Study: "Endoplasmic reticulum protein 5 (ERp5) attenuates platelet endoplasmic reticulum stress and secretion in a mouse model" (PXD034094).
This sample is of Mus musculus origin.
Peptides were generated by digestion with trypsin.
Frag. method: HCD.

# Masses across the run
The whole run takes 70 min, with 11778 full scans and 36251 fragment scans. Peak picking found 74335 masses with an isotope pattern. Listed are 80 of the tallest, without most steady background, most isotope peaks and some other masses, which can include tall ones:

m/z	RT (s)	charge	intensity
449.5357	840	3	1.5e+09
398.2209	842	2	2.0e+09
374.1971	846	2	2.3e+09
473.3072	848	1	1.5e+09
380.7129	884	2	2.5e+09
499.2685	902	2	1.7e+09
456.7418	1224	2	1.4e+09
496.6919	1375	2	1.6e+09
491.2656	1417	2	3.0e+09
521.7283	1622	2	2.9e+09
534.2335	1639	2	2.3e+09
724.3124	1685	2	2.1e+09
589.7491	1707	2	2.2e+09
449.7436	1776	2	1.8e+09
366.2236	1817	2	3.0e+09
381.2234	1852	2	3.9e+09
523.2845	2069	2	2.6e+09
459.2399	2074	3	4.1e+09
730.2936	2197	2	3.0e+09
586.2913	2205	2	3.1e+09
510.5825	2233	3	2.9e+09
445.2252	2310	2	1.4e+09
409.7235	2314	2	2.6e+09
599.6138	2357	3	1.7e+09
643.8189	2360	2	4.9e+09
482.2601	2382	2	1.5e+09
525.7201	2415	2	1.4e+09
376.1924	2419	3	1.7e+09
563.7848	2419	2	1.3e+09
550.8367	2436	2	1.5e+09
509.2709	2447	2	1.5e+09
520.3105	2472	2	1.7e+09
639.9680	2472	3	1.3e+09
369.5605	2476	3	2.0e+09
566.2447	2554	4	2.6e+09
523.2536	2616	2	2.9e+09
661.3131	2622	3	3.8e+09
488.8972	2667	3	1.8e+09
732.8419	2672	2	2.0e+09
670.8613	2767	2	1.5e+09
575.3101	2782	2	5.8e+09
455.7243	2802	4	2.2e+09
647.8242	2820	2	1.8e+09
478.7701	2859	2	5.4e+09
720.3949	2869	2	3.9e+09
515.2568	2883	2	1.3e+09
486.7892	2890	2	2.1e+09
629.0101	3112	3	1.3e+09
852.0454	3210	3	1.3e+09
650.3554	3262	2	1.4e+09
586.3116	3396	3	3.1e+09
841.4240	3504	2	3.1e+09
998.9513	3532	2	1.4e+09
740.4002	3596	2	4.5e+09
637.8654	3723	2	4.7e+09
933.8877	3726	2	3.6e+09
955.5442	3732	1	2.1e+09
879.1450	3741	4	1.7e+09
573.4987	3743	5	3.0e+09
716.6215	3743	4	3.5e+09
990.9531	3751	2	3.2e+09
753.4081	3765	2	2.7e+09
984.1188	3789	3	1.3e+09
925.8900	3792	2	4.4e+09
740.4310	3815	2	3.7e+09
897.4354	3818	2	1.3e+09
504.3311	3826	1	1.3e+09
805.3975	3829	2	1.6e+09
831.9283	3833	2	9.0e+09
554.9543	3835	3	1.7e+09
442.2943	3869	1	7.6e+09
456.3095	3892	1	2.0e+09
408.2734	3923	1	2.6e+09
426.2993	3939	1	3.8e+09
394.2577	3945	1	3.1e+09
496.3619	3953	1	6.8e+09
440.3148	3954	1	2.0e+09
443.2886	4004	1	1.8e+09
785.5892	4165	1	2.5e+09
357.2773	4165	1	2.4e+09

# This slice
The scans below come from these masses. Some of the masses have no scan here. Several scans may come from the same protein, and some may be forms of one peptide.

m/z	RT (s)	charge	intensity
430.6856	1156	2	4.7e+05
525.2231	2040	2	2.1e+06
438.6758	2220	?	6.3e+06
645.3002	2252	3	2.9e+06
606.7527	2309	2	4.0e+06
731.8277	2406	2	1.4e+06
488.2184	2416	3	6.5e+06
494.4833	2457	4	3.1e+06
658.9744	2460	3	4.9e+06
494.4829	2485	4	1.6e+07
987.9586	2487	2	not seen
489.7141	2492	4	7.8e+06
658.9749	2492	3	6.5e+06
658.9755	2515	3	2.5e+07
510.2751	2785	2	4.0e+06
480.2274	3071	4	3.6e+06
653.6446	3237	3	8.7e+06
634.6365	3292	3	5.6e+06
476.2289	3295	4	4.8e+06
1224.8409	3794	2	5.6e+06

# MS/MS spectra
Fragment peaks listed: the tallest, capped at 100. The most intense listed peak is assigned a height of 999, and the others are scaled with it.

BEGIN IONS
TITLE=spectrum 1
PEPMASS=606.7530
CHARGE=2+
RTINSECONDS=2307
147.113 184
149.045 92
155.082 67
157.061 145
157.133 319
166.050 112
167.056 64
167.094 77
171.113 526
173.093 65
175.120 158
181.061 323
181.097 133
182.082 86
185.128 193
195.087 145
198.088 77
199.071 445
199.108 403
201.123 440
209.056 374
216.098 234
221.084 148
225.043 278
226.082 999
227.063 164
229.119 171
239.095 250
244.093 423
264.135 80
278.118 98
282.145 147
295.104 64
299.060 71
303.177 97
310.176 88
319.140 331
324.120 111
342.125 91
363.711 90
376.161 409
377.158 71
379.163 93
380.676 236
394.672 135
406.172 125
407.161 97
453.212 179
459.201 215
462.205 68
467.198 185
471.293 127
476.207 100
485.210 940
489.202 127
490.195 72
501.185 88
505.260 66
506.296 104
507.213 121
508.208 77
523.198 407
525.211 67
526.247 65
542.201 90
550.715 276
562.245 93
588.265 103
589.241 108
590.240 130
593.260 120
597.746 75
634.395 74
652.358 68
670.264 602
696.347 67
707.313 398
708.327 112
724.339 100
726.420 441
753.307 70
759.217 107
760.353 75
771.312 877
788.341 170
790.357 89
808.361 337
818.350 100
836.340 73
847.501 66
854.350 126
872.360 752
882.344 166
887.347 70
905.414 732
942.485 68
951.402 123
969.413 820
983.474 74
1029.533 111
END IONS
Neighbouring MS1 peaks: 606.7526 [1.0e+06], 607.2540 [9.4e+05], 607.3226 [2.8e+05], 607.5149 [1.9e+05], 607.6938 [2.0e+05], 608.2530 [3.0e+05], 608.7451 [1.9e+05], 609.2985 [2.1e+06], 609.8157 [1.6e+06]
Proposed peptide: ENPTTFM(ox)GHY
ID confidence: confident, 99%
Labelled peaks:
y1: 182.082
a2: 216.098
b2-H2O: 226.082
b2-NH3: 227.063
b2: 244.093
y2: 319.140
b3-NH3: 324.120
int. M(ox)GH: 342.125
y3: 376.161
y6-H2O++: 377.158
y8-CH4SO++: 453.212
y4-CH4SO: 459.201
y8-H2O++: 476.207
y8++: 485.210
b9-H2O++: 507.213
y4: 523.198
precursor-H2O++: 597.746
y5: 670.264
y6-CH4SO: 707.313
y6-H2O: 753.307
y6: 771.312
y7-CH4SO: 808.361
y7-H2O: 854.350
y7: 872.360
y8-CH4SO: 905.414
y8-H2O: 951.402
y8: 969.413

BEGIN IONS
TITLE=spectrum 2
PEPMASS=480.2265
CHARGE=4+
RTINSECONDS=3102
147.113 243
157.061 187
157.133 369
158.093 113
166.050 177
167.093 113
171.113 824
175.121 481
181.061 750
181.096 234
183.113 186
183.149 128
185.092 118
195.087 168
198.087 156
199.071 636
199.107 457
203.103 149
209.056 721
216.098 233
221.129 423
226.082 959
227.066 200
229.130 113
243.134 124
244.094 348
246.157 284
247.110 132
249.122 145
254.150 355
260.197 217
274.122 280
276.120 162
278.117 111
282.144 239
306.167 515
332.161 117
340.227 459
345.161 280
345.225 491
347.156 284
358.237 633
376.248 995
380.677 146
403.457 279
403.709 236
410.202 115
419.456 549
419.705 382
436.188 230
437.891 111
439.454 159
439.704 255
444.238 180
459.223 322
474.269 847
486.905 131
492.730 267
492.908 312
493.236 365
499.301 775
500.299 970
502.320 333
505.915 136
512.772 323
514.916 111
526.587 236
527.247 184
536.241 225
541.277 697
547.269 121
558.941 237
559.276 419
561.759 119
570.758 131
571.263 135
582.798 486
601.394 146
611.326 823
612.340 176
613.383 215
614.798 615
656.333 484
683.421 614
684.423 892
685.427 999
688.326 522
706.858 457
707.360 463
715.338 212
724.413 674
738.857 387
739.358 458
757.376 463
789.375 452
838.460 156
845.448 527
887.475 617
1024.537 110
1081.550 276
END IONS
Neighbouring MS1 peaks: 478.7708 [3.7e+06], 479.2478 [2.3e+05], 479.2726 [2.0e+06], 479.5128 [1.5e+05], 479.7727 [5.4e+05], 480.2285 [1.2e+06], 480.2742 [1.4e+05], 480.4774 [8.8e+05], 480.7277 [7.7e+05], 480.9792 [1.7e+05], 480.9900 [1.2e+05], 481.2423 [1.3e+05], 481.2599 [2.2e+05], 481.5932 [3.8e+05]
Relative to scan 1, the neutral mass is about 705.39 Da heavier. Recurring here: scan 1's b2. Moved by the same mass: that scan's y1 to 887.475 (y7 here), y2 to 1024.537 (y8 here), y3 to 1081.550 (y9 here).
Proposed peptide: ENPTTFM(ox)GHYLHEVAR
ID confidence: confident, 99%
Labelled peaks:
y1-NH3: 158.093
y1: 175.121
a2: 216.098
b2-H2O: 226.082
b2-NH3: 227.066
y2-NH3: 229.130
b2: 244.094
y2: 246.157
y5++: 306.167
y3: 345.225
y10+++: 410.202
y14++++: 419.456
y14++++ isotope: 419.705
y7++: 444.238
y11+++: 459.223
y4: 474.269
y12+++: 492.908
y8++: 512.772
y13+++: 526.587
y9++: 541.277
y14+++: 558.941
y14+++ isotope: 559.276
y10-CH4SO++: 582.798
y5: 611.326
y10++: 614.798
y11-CH4SO++: 656.333
y11++: 688.326
y12-CH4SO++: 706.858
y12-CH4SO++ isotope: 707.360
y6: 724.413
y12++: 738.857
y12++ isotope: 739.358
y13++: 789.375
y7: 887.475
y8: 1024.537
y9: 1081.550

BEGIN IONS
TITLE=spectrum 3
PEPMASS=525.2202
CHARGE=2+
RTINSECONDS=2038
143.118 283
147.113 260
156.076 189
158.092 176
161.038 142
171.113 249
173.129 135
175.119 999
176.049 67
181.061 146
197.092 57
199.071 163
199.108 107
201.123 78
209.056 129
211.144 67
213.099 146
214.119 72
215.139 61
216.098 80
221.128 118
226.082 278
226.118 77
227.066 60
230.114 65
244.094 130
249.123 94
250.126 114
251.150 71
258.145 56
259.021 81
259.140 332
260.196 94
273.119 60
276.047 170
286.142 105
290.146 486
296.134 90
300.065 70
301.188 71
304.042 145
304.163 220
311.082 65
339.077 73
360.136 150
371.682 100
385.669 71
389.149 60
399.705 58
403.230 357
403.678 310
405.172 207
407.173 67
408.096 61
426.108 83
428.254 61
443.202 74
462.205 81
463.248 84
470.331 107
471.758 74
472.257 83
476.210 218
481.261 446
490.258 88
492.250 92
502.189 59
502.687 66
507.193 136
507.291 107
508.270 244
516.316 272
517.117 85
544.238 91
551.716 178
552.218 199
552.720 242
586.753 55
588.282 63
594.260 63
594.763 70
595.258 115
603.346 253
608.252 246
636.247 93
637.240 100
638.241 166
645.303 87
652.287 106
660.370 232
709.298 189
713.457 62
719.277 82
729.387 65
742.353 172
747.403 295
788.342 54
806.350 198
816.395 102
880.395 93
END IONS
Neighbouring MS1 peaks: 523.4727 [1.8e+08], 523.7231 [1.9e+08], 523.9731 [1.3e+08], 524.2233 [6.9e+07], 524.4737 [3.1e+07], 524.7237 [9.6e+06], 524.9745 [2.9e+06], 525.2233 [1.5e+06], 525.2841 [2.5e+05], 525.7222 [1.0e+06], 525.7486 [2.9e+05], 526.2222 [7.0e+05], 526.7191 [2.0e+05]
Relative to scan 1, the neutral mass is about 163.07 Da lighter. The peaks in common include scan 1's b2. Shifted by that mass: that scan's y2 to 156.076 (y1 here), y3 to 213.099 (y2 here), y4 to 360.136 (y3 here), y5 to 507.193 (y4 here), y6 to 608.252 (y5 here).
Proposed peptide: ENPTTFM(ox)GH
ID confidence: confident, 99%
Labelled peaks:
y1: 156.076
y2: 213.099
a2: 216.098
b2-H2O: 226.082
b2-NH3: 227.066
b2: 244.094
y3-CH4SO: 296.134
y3: 360.136
y7-CH4SO++: 371.682
y7++: 403.678
y4-CH4SO: 443.202
y4: 507.193
y5: 608.252
y6-CH4SO: 645.303
y6: 709.298
y7-CH4SO: 742.353
y7-H2O: 788.342
y7: 806.350

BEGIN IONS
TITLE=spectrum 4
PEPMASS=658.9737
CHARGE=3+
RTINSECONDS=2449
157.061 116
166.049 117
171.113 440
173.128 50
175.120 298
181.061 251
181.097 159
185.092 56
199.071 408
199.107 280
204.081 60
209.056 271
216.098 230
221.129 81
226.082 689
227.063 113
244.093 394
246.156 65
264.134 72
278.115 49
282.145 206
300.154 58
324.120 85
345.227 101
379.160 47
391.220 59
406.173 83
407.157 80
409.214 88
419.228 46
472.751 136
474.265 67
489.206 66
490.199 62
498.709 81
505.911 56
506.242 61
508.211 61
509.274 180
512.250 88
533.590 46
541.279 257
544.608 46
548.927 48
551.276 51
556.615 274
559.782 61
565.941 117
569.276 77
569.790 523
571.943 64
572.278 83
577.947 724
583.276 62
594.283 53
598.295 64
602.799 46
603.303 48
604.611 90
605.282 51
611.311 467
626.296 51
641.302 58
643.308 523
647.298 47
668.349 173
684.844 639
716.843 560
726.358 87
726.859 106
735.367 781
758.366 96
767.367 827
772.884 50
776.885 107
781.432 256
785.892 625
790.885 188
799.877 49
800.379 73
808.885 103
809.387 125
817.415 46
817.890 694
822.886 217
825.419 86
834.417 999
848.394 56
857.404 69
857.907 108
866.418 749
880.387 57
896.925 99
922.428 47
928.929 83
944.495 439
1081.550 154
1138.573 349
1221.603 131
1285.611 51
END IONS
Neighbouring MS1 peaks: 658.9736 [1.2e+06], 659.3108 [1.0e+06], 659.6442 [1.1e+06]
Compared with scan 2, this peptide measures about 57.02 Da heavier. The peaks in common include scan 2's b2, y1, y2, y3 and y4. Moved by the same mass, divided by the ion's charge: that scan's y5 to 668.349, y6 to 781.432, y7 to 944.495, y7++ to 472.751, y8 to 1081.550.
Proposed peptide: ENPTTFM(ox)GHYLH(cam)EVAR
ID confidence: fairly confident, 90%
Labelled peaks:
int. VA: 171.113
y1: 175.120
int. PT-H2O: 181.097
int. PT: 199.107
a2: 216.098
b2-H2O: 226.082
b2-NH3: 227.063
b2: 244.093
y2: 246.156
int. PTT-H2O: 282.145
int. PTT: 300.154
b3-NH3: 324.120
y3: 345.227
y6++: 391.220
y7++: 472.751
y4: 474.265
y8++: 541.279
y9++: 569.790
y14+++: 577.947
y10-CH4SO++: 611.311
y10++: 643.308
y5: 668.349
y11-CH4SO++: 684.844
y11++: 716.843
y12-CH4SO++: 735.367
y12-H2O++: 758.366
y12++: 767.367
y6: 781.432
y13-CH4SO++: 785.892
y13-H2O++: 808.885
y13-H2O++ isotope: 809.387
y13++: 817.890
y14-CH4SO++: 834.417
y14-H2O++: 857.404
y14-NH3++: 857.907
y14++: 866.418
y7: 944.495
y8: 1081.550
y9: 1138.573
y10: 1285.611

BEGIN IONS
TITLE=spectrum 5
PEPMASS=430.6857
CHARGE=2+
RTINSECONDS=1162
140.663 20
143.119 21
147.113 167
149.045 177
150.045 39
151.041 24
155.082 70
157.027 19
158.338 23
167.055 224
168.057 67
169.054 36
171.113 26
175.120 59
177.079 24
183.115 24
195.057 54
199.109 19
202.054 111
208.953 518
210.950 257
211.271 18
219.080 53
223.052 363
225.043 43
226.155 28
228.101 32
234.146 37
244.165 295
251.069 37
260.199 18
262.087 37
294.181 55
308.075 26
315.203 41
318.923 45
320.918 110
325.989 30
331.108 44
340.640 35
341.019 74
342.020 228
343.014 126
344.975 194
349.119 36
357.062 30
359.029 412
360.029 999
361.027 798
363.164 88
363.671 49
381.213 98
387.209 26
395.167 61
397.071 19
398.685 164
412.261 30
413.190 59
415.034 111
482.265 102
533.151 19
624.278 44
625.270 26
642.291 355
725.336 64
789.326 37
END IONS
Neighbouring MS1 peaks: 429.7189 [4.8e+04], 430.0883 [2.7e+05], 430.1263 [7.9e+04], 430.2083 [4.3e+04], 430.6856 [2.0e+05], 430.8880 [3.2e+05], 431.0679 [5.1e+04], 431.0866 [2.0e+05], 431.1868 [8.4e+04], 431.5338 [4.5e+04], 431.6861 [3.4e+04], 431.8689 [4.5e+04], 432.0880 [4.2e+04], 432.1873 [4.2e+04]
Proposed peptide: AM(ox)C(cam)TSFK
ID confidence: fairly confident, 90%
Labelled peaks:
y1: 147.113
b2-CH4SO: 155.082
b2: 219.080
y2: 294.181
y3: 381.213
y6++: 395.167
precursor-CH4SO++: 398.685
y4: 482.265
y5-H2O: 624.278
y5-NH3: 625.270
y5: 642.291
y6: 789.326

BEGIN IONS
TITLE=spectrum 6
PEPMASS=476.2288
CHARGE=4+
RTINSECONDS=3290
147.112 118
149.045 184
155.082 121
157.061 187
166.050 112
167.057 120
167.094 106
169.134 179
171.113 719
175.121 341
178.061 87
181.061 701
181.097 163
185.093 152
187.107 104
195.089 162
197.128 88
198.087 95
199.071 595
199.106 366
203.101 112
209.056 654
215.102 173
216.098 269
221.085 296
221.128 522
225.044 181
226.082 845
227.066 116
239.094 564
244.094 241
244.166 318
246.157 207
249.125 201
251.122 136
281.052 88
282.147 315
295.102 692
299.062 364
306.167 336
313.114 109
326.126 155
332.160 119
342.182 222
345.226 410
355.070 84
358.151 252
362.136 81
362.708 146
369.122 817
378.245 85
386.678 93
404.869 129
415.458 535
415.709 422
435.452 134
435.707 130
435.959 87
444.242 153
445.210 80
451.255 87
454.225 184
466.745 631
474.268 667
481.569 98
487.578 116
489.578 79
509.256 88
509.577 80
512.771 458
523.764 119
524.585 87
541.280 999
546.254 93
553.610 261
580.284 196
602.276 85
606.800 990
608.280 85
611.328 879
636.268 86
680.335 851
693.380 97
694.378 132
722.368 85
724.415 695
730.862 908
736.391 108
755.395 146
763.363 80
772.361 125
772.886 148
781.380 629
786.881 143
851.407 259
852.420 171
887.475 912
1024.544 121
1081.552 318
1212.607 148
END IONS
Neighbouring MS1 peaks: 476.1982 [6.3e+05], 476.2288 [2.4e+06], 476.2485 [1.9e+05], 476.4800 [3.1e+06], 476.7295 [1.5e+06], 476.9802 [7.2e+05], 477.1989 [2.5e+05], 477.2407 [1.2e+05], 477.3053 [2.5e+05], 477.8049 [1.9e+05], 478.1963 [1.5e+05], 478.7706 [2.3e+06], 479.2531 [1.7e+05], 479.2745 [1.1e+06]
Compared with scan 2, this peptide measures about 15.99 Da lighter. Recurring here: scan 2's y5++, y6, y7, y7++, y8, y8++, y9 and y9++. Moved by the same mass, divided by the ion's charge: that scan's y10++ to 606.800, y10+++ to 404.869, y11++ to 680.335, y12++ to 730.862, y12+++ to 487.578.
Proposed peptide: ENPTTFMGHYLHEVAR
ID confidence: confident, 99%
Labelled peaks:
int. GH-CO: 167.094
int. VA: 171.113
y1: 175.121
int. PT-H2O: 181.097
int. TT-H2O: 185.093
int. GH: 195.089
int. PT: 199.106
int. TT: 203.101
a2: 216.098
int. TF-CO: 221.128
b2-H2O: 226.082
b2-NH3: 227.066
b2: 244.094
y2: 246.157
int. TF: 249.125
y5++: 306.167
y8+++: 342.182
y3: 345.226
int. GHY: 358.151
y6++: 362.708
y10+++: 404.869
y14++++: 415.458
y14++++ isotope: 415.709
y7++: 444.242
y4: 474.268
y12+++: 487.578
y8++: 512.771
y9++: 541.280
y14+++: 553.610
y10++: 606.800
y5: 611.328
y11++: 680.335
y6: 724.415
y12++: 730.862
y13++: 781.380
y7: 887.475
y8: 1024.544
y9: 1081.552
y10: 1212.607

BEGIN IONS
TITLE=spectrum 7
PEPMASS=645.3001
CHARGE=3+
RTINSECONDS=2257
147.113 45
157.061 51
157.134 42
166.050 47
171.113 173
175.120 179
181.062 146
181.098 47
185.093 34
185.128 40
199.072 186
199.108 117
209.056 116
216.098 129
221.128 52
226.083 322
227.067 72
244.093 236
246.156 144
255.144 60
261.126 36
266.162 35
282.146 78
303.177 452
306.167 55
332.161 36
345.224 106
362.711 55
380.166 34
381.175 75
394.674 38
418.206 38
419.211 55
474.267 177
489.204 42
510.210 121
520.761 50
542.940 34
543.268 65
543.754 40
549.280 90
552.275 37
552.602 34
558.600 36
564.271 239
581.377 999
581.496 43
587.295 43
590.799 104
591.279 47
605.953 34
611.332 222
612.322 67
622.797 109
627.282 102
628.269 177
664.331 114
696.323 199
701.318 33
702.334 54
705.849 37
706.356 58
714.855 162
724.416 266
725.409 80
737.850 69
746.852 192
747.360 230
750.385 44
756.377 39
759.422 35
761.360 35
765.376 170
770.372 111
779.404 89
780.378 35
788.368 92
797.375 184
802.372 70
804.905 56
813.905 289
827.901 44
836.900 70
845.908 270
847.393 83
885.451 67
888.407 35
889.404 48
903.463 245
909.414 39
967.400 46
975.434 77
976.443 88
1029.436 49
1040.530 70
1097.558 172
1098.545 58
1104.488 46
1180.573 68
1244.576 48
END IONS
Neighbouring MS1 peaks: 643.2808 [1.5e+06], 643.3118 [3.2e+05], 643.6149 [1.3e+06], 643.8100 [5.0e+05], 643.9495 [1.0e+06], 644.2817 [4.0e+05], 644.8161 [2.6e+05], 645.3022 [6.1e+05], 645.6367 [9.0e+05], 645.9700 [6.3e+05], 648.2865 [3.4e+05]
Proposed peptide: ENPTTFM(ox)GH(ox)YLHEVAR
ID confidence: doubtful, 35%
Labelled peaks:
y1: 175.120
a2: 216.098
b2-H2O: 226.083
b2-NH3: 227.067
b2: 244.093
y2: 246.156
y5++: 306.167
y3: 345.224
y6++: 362.711
y4: 474.267
y8++: 520.761
y9++: 549.280
y14+++: 564.271
y10-CH4SO++: 590.799
y5: 611.332
y10++: 622.797
y11-CH4SO++: 664.331
y11++: 696.323
y12-CH4SO++: 714.855
y6: 724.416
y12-H2O++: 737.850
y12++: 746.852
y12++ isotope: 747.360
y13-CH4SO++: 765.376
y13-H2O++: 788.368
y13++: 797.375
y14-CH4SO++: 813.905
y14-H2O++: 836.900
y14++: 845.908
y8: 1040.530
y9: 1097.558
y10: 1244.576

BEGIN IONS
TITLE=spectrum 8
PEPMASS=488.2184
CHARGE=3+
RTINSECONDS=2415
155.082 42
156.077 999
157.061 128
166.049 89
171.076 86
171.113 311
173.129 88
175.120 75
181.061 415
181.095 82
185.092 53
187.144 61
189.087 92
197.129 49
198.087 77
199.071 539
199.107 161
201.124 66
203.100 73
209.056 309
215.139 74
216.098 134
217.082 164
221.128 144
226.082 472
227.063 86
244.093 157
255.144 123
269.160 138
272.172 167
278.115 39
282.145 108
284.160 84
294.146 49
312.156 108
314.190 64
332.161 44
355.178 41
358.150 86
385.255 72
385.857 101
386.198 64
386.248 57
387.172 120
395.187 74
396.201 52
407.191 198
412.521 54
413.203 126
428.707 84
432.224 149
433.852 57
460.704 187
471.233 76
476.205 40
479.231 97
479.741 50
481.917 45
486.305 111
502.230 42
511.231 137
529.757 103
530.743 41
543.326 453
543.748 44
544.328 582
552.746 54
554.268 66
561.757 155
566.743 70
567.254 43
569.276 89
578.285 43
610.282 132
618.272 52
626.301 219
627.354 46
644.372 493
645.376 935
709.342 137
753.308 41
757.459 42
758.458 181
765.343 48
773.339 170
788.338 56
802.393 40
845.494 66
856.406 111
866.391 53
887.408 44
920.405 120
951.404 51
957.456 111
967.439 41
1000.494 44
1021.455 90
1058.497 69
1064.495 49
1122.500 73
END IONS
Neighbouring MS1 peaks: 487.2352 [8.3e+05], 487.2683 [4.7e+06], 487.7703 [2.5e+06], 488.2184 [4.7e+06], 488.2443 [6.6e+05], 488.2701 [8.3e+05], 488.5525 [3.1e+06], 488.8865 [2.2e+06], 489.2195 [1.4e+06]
Relative to scan 1, the neutral mass is about 250.14 Da heavier. Shared peaks include that scan's b2. Moved by the same mass: that scan's y1 to 432.224 (y3 here), y2 to 569.276 (y4 here), y3 to 626.301 (y5 here), y4 to 773.339 (y6 here), y5 to 920.405 (y7 here).
Proposed peptide: ENPTTFM(ox)GHYLH
ID confidence: confident, 99%
Labelled peaks:
y1: 156.077
a2: 216.098
b2-H2O: 226.082
b2-NH3: 227.063
b2: 244.093
y2: 269.160
int. GHY: 358.150
y6++: 387.172
y10+++: 407.191
y7-CH4SO++: 428.707
y3: 432.224
y7++: 460.704
int. GHYL: 471.233
y8-CH4SO++: 479.231
y8-H2O++: 502.230
y8++: 511.231
y9-CH4SO++: 529.757
y9-H2O++: 552.746
y9++: 561.757
y4: 569.276
y10-CH4SO++: 578.285
y10++: 610.282
y5: 626.301
y6-CH4SO: 709.342
y6: 773.339
y7-CH4SO: 856.406
y7: 920.405
y8-CH4SO: 957.456
y8: 1021.455
y9-CH4SO: 1058.497
y9: 1122.500

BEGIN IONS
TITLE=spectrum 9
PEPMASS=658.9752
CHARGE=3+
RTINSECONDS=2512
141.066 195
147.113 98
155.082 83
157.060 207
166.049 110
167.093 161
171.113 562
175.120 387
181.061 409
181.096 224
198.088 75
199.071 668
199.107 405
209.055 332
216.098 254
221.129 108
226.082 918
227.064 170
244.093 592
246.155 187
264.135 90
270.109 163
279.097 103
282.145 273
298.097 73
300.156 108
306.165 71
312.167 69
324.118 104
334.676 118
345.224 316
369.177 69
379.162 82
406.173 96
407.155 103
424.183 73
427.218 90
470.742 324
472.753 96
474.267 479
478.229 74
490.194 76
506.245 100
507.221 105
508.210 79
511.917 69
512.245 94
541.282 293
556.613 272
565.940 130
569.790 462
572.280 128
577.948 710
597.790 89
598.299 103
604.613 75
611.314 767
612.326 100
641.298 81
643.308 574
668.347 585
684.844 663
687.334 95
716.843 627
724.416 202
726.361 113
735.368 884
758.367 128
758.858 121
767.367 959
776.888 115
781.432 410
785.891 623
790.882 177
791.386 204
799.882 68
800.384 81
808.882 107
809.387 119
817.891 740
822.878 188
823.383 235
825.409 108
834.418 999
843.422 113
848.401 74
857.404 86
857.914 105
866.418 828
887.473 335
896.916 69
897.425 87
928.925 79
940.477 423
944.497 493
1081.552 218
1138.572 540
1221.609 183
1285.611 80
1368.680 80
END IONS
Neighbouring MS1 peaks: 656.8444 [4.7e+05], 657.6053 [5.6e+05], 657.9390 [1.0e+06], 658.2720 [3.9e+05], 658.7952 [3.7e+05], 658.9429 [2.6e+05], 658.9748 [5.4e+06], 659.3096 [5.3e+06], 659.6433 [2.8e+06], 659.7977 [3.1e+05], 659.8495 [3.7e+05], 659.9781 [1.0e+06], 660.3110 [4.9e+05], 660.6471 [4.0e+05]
Same precursor as scan 4. Recurring here: that scan's y9++, y10, y10++, y11++, y12++, y13++, y14++ and y14+++.
Proposed peptide: ENPTTFM(ox)GHYLH(cam)EVAR
ID confidence: leaning, 75%
Labelled peaks:
int. VA: 171.113
y1: 175.120
int. PT-H2O: 181.096
int. PT: 199.107
a2: 216.098
b2-H2O: 226.082
b2-NH3: 227.064
b2: 244.093
y2: 246.155
int. PTT-H2O: 282.145
int. PTT: 300.156
b3-NH3: 324.118
y5++: 334.676
y3: 345.224
b4-H2O: 424.183
y7++: 472.753
y4: 474.267
y8++: 541.282
y9++: 569.790
y14+++: 577.948
y10-CH4SO++: 611.314
y10++: 643.308
y5: 668.347
y11-CH4SO++: 684.844
y11++: 716.843
y12-CH4SO++: 735.368
y12-H2O++: 758.367
y12-NH3++: 758.858
y12++: 767.367
y6: 781.432
y13-CH4SO++: 785.891
y13-H2O++: 808.882
y13-H2O++ isotope: 809.387
y13++: 817.891
y14-CH4SO++: 834.418
y14-H2O++: 857.404
y14++: 866.418
y7: 944.497
y8: 1081.552
y9: 1138.572
y10-CH4SO: 1221.609
y10: 1285.611
y11-CH4SO: 1368.680

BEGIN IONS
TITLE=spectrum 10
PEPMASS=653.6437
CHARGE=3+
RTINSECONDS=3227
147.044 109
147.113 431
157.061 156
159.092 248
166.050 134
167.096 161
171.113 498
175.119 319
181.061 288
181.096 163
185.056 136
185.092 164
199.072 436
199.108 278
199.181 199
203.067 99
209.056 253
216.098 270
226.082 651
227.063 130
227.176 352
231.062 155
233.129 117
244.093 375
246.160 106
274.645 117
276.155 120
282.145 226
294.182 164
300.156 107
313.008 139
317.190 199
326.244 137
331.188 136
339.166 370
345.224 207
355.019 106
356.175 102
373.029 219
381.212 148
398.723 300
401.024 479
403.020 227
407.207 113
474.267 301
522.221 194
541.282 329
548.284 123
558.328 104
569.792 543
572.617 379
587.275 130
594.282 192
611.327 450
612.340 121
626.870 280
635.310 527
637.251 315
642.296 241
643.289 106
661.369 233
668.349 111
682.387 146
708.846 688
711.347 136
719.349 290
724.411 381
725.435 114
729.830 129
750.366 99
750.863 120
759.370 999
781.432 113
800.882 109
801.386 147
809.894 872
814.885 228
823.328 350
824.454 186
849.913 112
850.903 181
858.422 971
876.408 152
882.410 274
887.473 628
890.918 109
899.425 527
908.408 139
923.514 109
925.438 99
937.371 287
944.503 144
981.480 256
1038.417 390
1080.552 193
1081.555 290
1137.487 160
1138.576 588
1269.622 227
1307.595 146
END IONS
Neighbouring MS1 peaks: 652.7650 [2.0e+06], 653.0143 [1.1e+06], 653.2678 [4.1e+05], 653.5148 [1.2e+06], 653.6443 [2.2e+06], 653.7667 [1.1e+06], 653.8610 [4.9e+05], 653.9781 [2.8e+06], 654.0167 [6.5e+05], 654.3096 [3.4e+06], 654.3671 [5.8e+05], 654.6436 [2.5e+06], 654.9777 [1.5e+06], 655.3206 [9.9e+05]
Relative to scan 6, this peptide measures about 57.02 Da heavier. The peaks in common include scan 6's b2, y1, y2, y3, y4, y5, y6 and y7. Shifted by that mass, divided by the ion's charge: scan 6's y8 to 1081.555, y8++ to 541.282, y9 to 1138.576, y9++ to 569.792, y10 to 1269.622.
Proposed peptide: ENPTTFMGH(cam)YLHEVAR
ID confidence: leaning, 75%
Labelled peaks:
int. VA: 171.113
y1: 175.119
int. PT-H2O: 181.096
int. PT: 199.108
a2: 216.098
b2-H2O: 226.082
b2-NH3: 227.063
b2: 244.093
y2: 246.160
int. PTT-H2O: 282.145
int. PTT: 300.156
y3: 345.224
y4: 474.267
y8++: 541.282
y9++: 569.792
y14+++: 572.617
y5: 611.327
y10++: 635.310
y11++: 708.846
y6: 724.411
y12-H2O++: 750.366
y12-NH3++: 750.863
y12++: 759.370
y13-H2O++: 800.882
y13-NH3++: 801.386
y13++: 809.894
y14-NH3++: 849.913
y14++: 858.422
y7: 887.473
y8: 1081.555
y9: 1138.576
y10: 1269.622

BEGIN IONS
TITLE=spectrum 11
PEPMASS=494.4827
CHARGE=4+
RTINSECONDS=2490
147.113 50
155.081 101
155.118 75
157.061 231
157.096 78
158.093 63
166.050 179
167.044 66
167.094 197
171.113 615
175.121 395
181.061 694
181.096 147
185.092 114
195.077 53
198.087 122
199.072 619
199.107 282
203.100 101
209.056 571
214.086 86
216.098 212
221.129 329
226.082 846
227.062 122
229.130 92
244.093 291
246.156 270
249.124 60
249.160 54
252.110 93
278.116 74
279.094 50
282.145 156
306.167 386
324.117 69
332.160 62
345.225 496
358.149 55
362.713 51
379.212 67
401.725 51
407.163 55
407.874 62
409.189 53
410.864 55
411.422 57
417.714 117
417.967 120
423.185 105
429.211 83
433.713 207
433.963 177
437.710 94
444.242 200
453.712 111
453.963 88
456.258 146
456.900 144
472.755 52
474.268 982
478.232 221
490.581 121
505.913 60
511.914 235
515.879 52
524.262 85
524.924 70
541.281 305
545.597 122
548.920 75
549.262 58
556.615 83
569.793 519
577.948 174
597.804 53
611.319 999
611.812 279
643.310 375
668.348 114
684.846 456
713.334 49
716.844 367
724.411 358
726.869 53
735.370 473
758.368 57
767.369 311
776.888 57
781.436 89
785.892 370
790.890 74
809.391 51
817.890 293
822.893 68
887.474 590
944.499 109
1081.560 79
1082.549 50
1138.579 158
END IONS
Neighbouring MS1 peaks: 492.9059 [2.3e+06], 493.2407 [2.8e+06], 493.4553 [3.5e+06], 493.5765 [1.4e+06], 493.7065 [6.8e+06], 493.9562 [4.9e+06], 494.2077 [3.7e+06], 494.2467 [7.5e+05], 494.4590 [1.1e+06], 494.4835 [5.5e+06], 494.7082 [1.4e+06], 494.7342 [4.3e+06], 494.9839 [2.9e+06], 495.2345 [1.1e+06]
The same neutral mass as scan 4, at another charge. A modification may sit on another residue here, which would move the fragments between the two sites. The peaks in common include that scan's y8++, y9, y9++, y10++, y11++, y12++, y13++ and y14+++.
Proposed peptide: ENPTTFM(ox)GH(cam)YLHEVAR
ID confidence: leaning, 75%
Labelled peaks:
y1-NH3: 158.093
int. VA: 171.113
y1: 175.121
int. PT-H2O: 181.096
int. PT: 199.107
a2: 216.098
int. TF-CO: 221.129
b2-H2O: 226.082
y2-NH3: 229.130
b2: 244.093
y2: 246.156
int. TF: 249.124
int. GH(cam): 252.110
y5++: 306.167
b3-NH3: 324.117
y3: 345.225
int. H(cam)Y: 358.149
y6++: 362.713
y10+++: 429.211
y14++++: 433.713
y14++++ isotope: 433.963
y7++: 444.242
y4-H2O: 456.258
y4: 474.268
y11+++: 478.232
y12+++: 511.914
y8++: 541.281
y13+++: 545.597
y9++: 569.793
y14+++: 577.948
y10++: 643.310
y11-CH4SO++: 684.846
y11++: 716.844
y6: 724.411
y12-CH4SO++: 735.370
y12-H2O++: 758.368
y12++: 767.369
y13-CH4SO++: 785.892
y13++: 817.890
y7: 887.474
y8: 1081.560
y9: 1138.579

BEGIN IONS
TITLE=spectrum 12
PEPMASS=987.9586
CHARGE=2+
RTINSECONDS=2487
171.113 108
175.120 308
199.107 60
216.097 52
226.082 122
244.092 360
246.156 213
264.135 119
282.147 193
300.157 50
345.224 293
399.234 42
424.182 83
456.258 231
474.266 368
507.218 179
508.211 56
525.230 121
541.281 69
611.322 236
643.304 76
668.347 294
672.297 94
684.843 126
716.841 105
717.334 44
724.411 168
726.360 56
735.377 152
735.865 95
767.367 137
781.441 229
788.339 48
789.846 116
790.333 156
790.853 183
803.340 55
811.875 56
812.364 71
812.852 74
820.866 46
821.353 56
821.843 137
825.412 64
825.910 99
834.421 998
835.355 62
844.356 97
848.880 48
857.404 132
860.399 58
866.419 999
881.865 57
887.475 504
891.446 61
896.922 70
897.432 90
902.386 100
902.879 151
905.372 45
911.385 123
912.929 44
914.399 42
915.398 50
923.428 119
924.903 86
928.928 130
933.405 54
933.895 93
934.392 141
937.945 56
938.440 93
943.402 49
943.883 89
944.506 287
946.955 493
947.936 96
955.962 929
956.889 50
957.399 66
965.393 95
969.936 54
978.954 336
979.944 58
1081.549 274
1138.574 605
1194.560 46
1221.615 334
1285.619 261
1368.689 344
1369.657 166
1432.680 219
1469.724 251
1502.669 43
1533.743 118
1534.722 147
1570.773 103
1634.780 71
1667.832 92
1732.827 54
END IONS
The same neutral mass as scan 4, in a different charge state. A modification may sit on another residue here, which would move the fragments between the two sites. The peaks in common include that scan's y8, y8++, y9, y10, y10++, y11++, y12++ and y14++.
Proposed peptide: ENPTTFM(ox)GH(cam)YLHEVAR
ID confidence: leaning, 65%
Runners-up: ENPTTFM(ox)GHYLH(cam)EVAR (doubtful, 5%)
The site of the modification is ambiguous.
Labelled peaks (best match):
int. VA: 171.113
y1: 175.120
int. PT: 199.107
a2: 216.097
b2-H2O: 226.082
b2: 244.092
y2: 246.156
int. PTT-H2O: 282.147
int. PTT: 300.157
y3: 345.224
b4-H2O: 424.182
y4-H2O: 456.258
y4: 474.266
b5-H2O: 525.230
y8++: 541.281
y5: 611.322
y10++: 643.304
b6-H2O: 672.297
y11-CH4SO++: 684.843
y11++: 716.841
y6: 724.411
y12++: 767.367
y14-CH4SO++: 834.421
y14-H2O++: 857.404
y14++: 866.419
y7: 887.475
y15++: 923.428
precursor-CH4SO++: 955.962
precursor-H2O++: 978.954
y8: 1081.549
y9: 1138.574
y10-CH4SO: 1221.615
y10: 1285.619
y11-CH4SO: 1368.689
y11: 1432.680
y12-CH4SO: 1469.724
y12: 1533.743
y13-CH4SO: 1570.773
y13: 1634.780
y14-CH4SO: 1667.832

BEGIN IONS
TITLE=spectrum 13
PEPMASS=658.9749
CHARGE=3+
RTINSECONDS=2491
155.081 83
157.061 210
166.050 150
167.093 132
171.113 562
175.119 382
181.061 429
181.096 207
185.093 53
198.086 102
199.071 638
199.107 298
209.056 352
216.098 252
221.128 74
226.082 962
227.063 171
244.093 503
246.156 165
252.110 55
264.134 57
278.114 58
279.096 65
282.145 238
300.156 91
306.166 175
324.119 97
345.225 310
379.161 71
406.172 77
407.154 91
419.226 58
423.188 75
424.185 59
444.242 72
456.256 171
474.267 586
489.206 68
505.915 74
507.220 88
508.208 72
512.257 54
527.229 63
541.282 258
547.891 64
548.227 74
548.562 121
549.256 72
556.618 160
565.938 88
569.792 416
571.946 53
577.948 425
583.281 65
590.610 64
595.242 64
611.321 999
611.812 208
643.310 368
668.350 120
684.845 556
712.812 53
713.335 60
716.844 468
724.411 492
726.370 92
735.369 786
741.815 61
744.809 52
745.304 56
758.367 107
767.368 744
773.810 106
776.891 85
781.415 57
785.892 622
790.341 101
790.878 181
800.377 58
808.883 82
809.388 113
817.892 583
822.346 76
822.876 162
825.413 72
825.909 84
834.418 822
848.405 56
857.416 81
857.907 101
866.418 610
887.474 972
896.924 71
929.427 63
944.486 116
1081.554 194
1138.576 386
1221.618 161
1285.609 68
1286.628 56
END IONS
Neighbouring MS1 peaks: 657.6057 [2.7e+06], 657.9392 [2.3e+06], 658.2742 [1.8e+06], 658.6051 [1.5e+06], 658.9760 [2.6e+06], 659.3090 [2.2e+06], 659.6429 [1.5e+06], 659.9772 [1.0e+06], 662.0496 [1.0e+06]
Same precursor as scan 4. A modification may sit on another residue here, which would move the fragments between the two sites. The peaks in common include scan 4's y9++, y10, y10++, y11++, y12++, y13++, y14++ and y14+++.
Proposed peptide: ENPTTFM(ox)GH(cam)YLHEVAR
ID confidence: fairly confident, 90%
Labelled peaks:
int. VA: 171.113
y1: 175.119
int. PT-H2O: 181.096
int. PT: 199.107
a2: 216.098
b2-H2O: 226.082
b2: 244.093
y2: 246.156
int. GH(cam): 252.110
int. PTT-H2O: 282.145
int. PTT: 300.156
y5++: 306.166
b3-NH3: 324.119
y3: 345.225
b4-H2O: 424.185
y7++: 444.242
y4-H2O: 456.256
y4: 474.267
y8++: 541.282
y9++: 569.792
y14+++: 577.948
y5: 611.321
y10++: 643.310
y11-CH4SO++: 684.845
y11++: 716.844
y6: 724.411
y12-CH4SO++: 735.369
y12-H2O++: 758.367
y12++: 767.368
y13-CH4SO++: 785.892
y13-H2O++: 808.883
y13-H2O++ isotope: 809.388
y13++: 817.892
y14-CH4SO++: 834.418
y14-H2O++: 857.416
y14-NH3++: 857.907
y14++: 866.418
y7: 887.474
y8: 1081.554
y9: 1138.576
y10-CH4SO: 1221.618
y10: 1285.609

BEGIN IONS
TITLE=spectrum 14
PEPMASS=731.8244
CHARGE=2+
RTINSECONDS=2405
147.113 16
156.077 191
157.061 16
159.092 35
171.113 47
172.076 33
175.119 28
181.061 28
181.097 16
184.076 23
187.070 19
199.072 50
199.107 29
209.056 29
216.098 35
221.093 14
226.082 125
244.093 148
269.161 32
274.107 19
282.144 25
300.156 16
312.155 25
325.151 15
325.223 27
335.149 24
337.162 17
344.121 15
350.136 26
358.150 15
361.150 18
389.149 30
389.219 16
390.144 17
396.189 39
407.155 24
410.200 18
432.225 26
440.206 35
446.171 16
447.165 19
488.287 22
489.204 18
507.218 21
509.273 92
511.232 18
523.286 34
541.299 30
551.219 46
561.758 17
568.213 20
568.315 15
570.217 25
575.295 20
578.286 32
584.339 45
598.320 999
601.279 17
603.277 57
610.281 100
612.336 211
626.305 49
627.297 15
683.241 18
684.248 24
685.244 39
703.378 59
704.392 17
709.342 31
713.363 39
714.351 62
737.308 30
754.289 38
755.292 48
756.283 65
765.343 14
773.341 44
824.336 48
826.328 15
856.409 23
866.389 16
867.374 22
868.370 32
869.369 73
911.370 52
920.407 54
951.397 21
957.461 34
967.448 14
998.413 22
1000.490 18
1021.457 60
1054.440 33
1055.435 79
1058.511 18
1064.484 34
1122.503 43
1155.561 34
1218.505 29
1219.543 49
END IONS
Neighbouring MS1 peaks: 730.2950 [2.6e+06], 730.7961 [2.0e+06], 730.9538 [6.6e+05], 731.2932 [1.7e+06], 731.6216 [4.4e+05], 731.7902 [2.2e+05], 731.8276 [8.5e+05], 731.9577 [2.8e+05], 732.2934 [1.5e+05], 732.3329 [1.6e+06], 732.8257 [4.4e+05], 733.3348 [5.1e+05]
The same neutral mass as scan 8, at another charge and at about the same time. Shared peaks include scan 8's y5, y6, y7, y8, y8++, y9, y9++ and y10++.
Proposed peptide: ENPTTFM(ox)GHYLH
ID confidence: confident, 99%
Labelled peaks:
y1: 156.077
a2: 216.098
b2-H2O: 226.082
b2: 244.093
y2: 269.161
int. PTT-H2O: 282.144
int. PTT: 300.156
int. GHY: 358.150
y3: 432.225
y8++: 511.232
y9++: 561.758
y10-CH4SO++: 578.286
y10-H2O++: 601.279
y10++: 610.281
y5: 626.305
y6-CH4SO: 709.342
y6: 773.341
y7-CH4SO: 856.409
y7: 920.407
y8-CH4SO: 957.461
y8: 1021.457
y9-CH4SO: 1058.511
y9: 1122.503
y10-CH4SO: 1155.561

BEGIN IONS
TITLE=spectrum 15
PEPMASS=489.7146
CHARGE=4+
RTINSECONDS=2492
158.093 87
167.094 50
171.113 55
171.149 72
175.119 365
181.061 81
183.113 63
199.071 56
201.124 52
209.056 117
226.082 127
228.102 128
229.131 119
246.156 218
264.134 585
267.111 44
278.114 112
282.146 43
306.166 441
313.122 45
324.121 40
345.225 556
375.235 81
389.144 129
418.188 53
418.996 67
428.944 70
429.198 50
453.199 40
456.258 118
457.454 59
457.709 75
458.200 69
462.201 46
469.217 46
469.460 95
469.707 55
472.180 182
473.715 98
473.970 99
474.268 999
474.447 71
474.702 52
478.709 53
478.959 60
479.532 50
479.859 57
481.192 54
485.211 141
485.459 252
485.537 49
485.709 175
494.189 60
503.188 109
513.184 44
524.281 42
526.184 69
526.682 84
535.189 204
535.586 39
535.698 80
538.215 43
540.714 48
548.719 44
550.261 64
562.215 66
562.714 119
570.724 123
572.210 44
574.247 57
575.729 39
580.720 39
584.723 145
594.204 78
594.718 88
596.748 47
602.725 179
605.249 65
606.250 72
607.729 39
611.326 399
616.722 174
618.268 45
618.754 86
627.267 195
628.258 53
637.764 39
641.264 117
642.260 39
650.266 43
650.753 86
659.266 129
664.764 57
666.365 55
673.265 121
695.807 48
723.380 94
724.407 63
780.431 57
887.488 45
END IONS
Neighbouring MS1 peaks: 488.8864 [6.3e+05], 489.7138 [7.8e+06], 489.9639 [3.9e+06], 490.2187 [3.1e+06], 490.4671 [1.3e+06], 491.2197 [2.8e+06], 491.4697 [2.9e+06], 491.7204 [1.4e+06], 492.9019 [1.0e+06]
Proposed peptide: ENPTTFM(ox)GHYLHEVAR + a calcium ion in place of two protons (+37.947 Da) (site open)
ID confidence: doubtful, 35%
Labelled peaks:
y1-NH3: 158.093
int. VA: 171.113
y1: 175.119
y2-NH3: 229.131
y2: 246.156
int. HE: 267.111
y5++: 306.166
y3: 345.225
y4-H2O: 456.258
precursor-CH4SO++++: 473.715
precursor-CH4SO++++ isotope: 473.970
y4: 474.268
precursor-H2O++++: 485.211
precursor-NH3++++: 485.459
precursor-NH3++++ isotope: 485.709
b9-H2O++: 526.184
b9-NH3++: 526.682
b9++: 535.189
y5: 611.326
b10++: 616.722
b11++: 673.265
y6: 724.407

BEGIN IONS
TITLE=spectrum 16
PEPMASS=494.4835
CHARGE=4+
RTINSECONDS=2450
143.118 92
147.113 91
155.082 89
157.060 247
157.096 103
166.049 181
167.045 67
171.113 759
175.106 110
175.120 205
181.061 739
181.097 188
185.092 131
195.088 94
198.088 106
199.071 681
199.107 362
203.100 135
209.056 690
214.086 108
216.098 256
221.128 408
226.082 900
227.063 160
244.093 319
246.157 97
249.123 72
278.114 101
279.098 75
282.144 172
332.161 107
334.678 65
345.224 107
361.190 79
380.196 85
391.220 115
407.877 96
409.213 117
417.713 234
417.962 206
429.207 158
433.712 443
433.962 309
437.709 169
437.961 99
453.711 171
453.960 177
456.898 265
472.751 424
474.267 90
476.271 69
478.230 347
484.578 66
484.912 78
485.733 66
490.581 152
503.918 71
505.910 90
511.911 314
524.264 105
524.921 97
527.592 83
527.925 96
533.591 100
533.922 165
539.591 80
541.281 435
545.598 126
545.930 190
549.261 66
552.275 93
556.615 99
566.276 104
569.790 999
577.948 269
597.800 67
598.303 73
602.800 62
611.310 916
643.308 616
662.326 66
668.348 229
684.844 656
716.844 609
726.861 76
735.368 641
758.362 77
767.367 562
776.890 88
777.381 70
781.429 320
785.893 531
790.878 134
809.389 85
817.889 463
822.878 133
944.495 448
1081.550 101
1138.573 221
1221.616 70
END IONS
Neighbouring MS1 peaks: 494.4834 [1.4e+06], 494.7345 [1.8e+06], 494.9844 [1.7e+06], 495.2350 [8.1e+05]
Same neutral mass as scan 13, in a different charge state. A modification may sit on another residue here, which would move the fragments between the two sites. Recurring here: scan 13's y8++, y9, y9++, y10++, y11++, y12++, y13++ and y14+++.
Proposed peptide: ENPTTFM(ox)GHYLH(cam)EVAR
ID confidence: fairly confident, 90%
Labelled peaks:
int. VA-CO: 143.118
int. VA: 171.113
y1: 175.120
int. PT-H2O: 181.097
int. GH: 195.088
int. PT: 199.107
a2: 216.098
int. TF-CO: 221.128
b2-H2O: 226.082
b2: 244.093
y2: 246.157
int. TF: 249.123
y5++: 334.678
y3: 345.224
y8+++: 361.190
y9+++: 380.196
y6++: 391.220
y10+++: 429.207
y14++++: 433.712
y14++++ isotope: 433.962
y7++: 472.751
y4: 474.267
y11+++: 478.230
y12+++: 511.911
y8++: 541.281
y13+++: 545.598
y13+++ isotope: 545.930
y9++: 569.790
y14+++: 577.948
y10-CH4SO++: 611.310
y10++: 643.308
y5: 668.348
y11-CH4SO++: 684.844
y11++: 716.844
y12-CH4SO++: 735.368
y12-H2O++: 758.362
y12++: 767.367
y6: 781.429
y13-CH4SO++: 785.893
y13++: 817.889
y7: 944.495
y8: 1081.550
y9: 1138.573
y10-CH4SO: 1221.616

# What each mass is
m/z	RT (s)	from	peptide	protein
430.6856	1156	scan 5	AM(ox)C(cam)TSFK	Alb
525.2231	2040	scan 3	ENPTTFM(ox)GH	Alb
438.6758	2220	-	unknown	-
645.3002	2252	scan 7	ENPTTFM(ox)GH(ox)YLHEVAR (only a guess)	Alb, if the peptide is right
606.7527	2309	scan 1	ENPTTFM(ox)GHY	Alb
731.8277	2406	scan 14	ENPTTFM(ox)GHYLH	Alb
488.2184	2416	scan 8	ENPTTFM(ox)GHYLH	Alb
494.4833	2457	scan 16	ENPTTFM(ox)GHYLH(cam)EVAR	Alb
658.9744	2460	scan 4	ENPTTFM(ox)GHYLH(cam)EVAR	Alb
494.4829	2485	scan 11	ENPTTFM(ox)GH(cam)YLHEVAR (uncertain)	Alb, if the peptide is right
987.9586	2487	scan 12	ENPTTFM(ox)GH(cam)YLHEVAR (uncertain)	Alb, if the peptide is right
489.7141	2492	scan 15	ENPTTFM(ox)GHYLHEVAR with a calcium ion in place of two protons (+37.947 Da) (unlocalised) (only a guess)	Alb, if the peptide is right
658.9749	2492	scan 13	ENPTTFM(ox)GH(cam)YLHEVAR	Alb
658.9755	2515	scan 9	ENPTTFM(ox)GHYLH(cam)EVAR (uncertain)	Alb, if the peptide is right
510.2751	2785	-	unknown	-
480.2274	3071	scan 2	ENPTTFM(ox)GHYLHEVAR	Alb
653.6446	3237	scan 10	ENPTTFMGH(cam)YLHEVAR (uncertain)	Alb, if the peptide is right
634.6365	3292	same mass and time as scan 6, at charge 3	ENPTTFMGHYLHEVAR	Alb
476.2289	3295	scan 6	ENPTTFMGHYLHEVAR	Alb
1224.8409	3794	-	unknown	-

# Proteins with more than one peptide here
- Scans 1, 2, 3, 4, 5, 6, 8, 13, 14 and 16: 5 peptides of Albumin (Alb, P07724). These scans cover residues 146-168 of its 608 residues. Scans 7, 9, 10, 11, 12 and 15 may belong here too.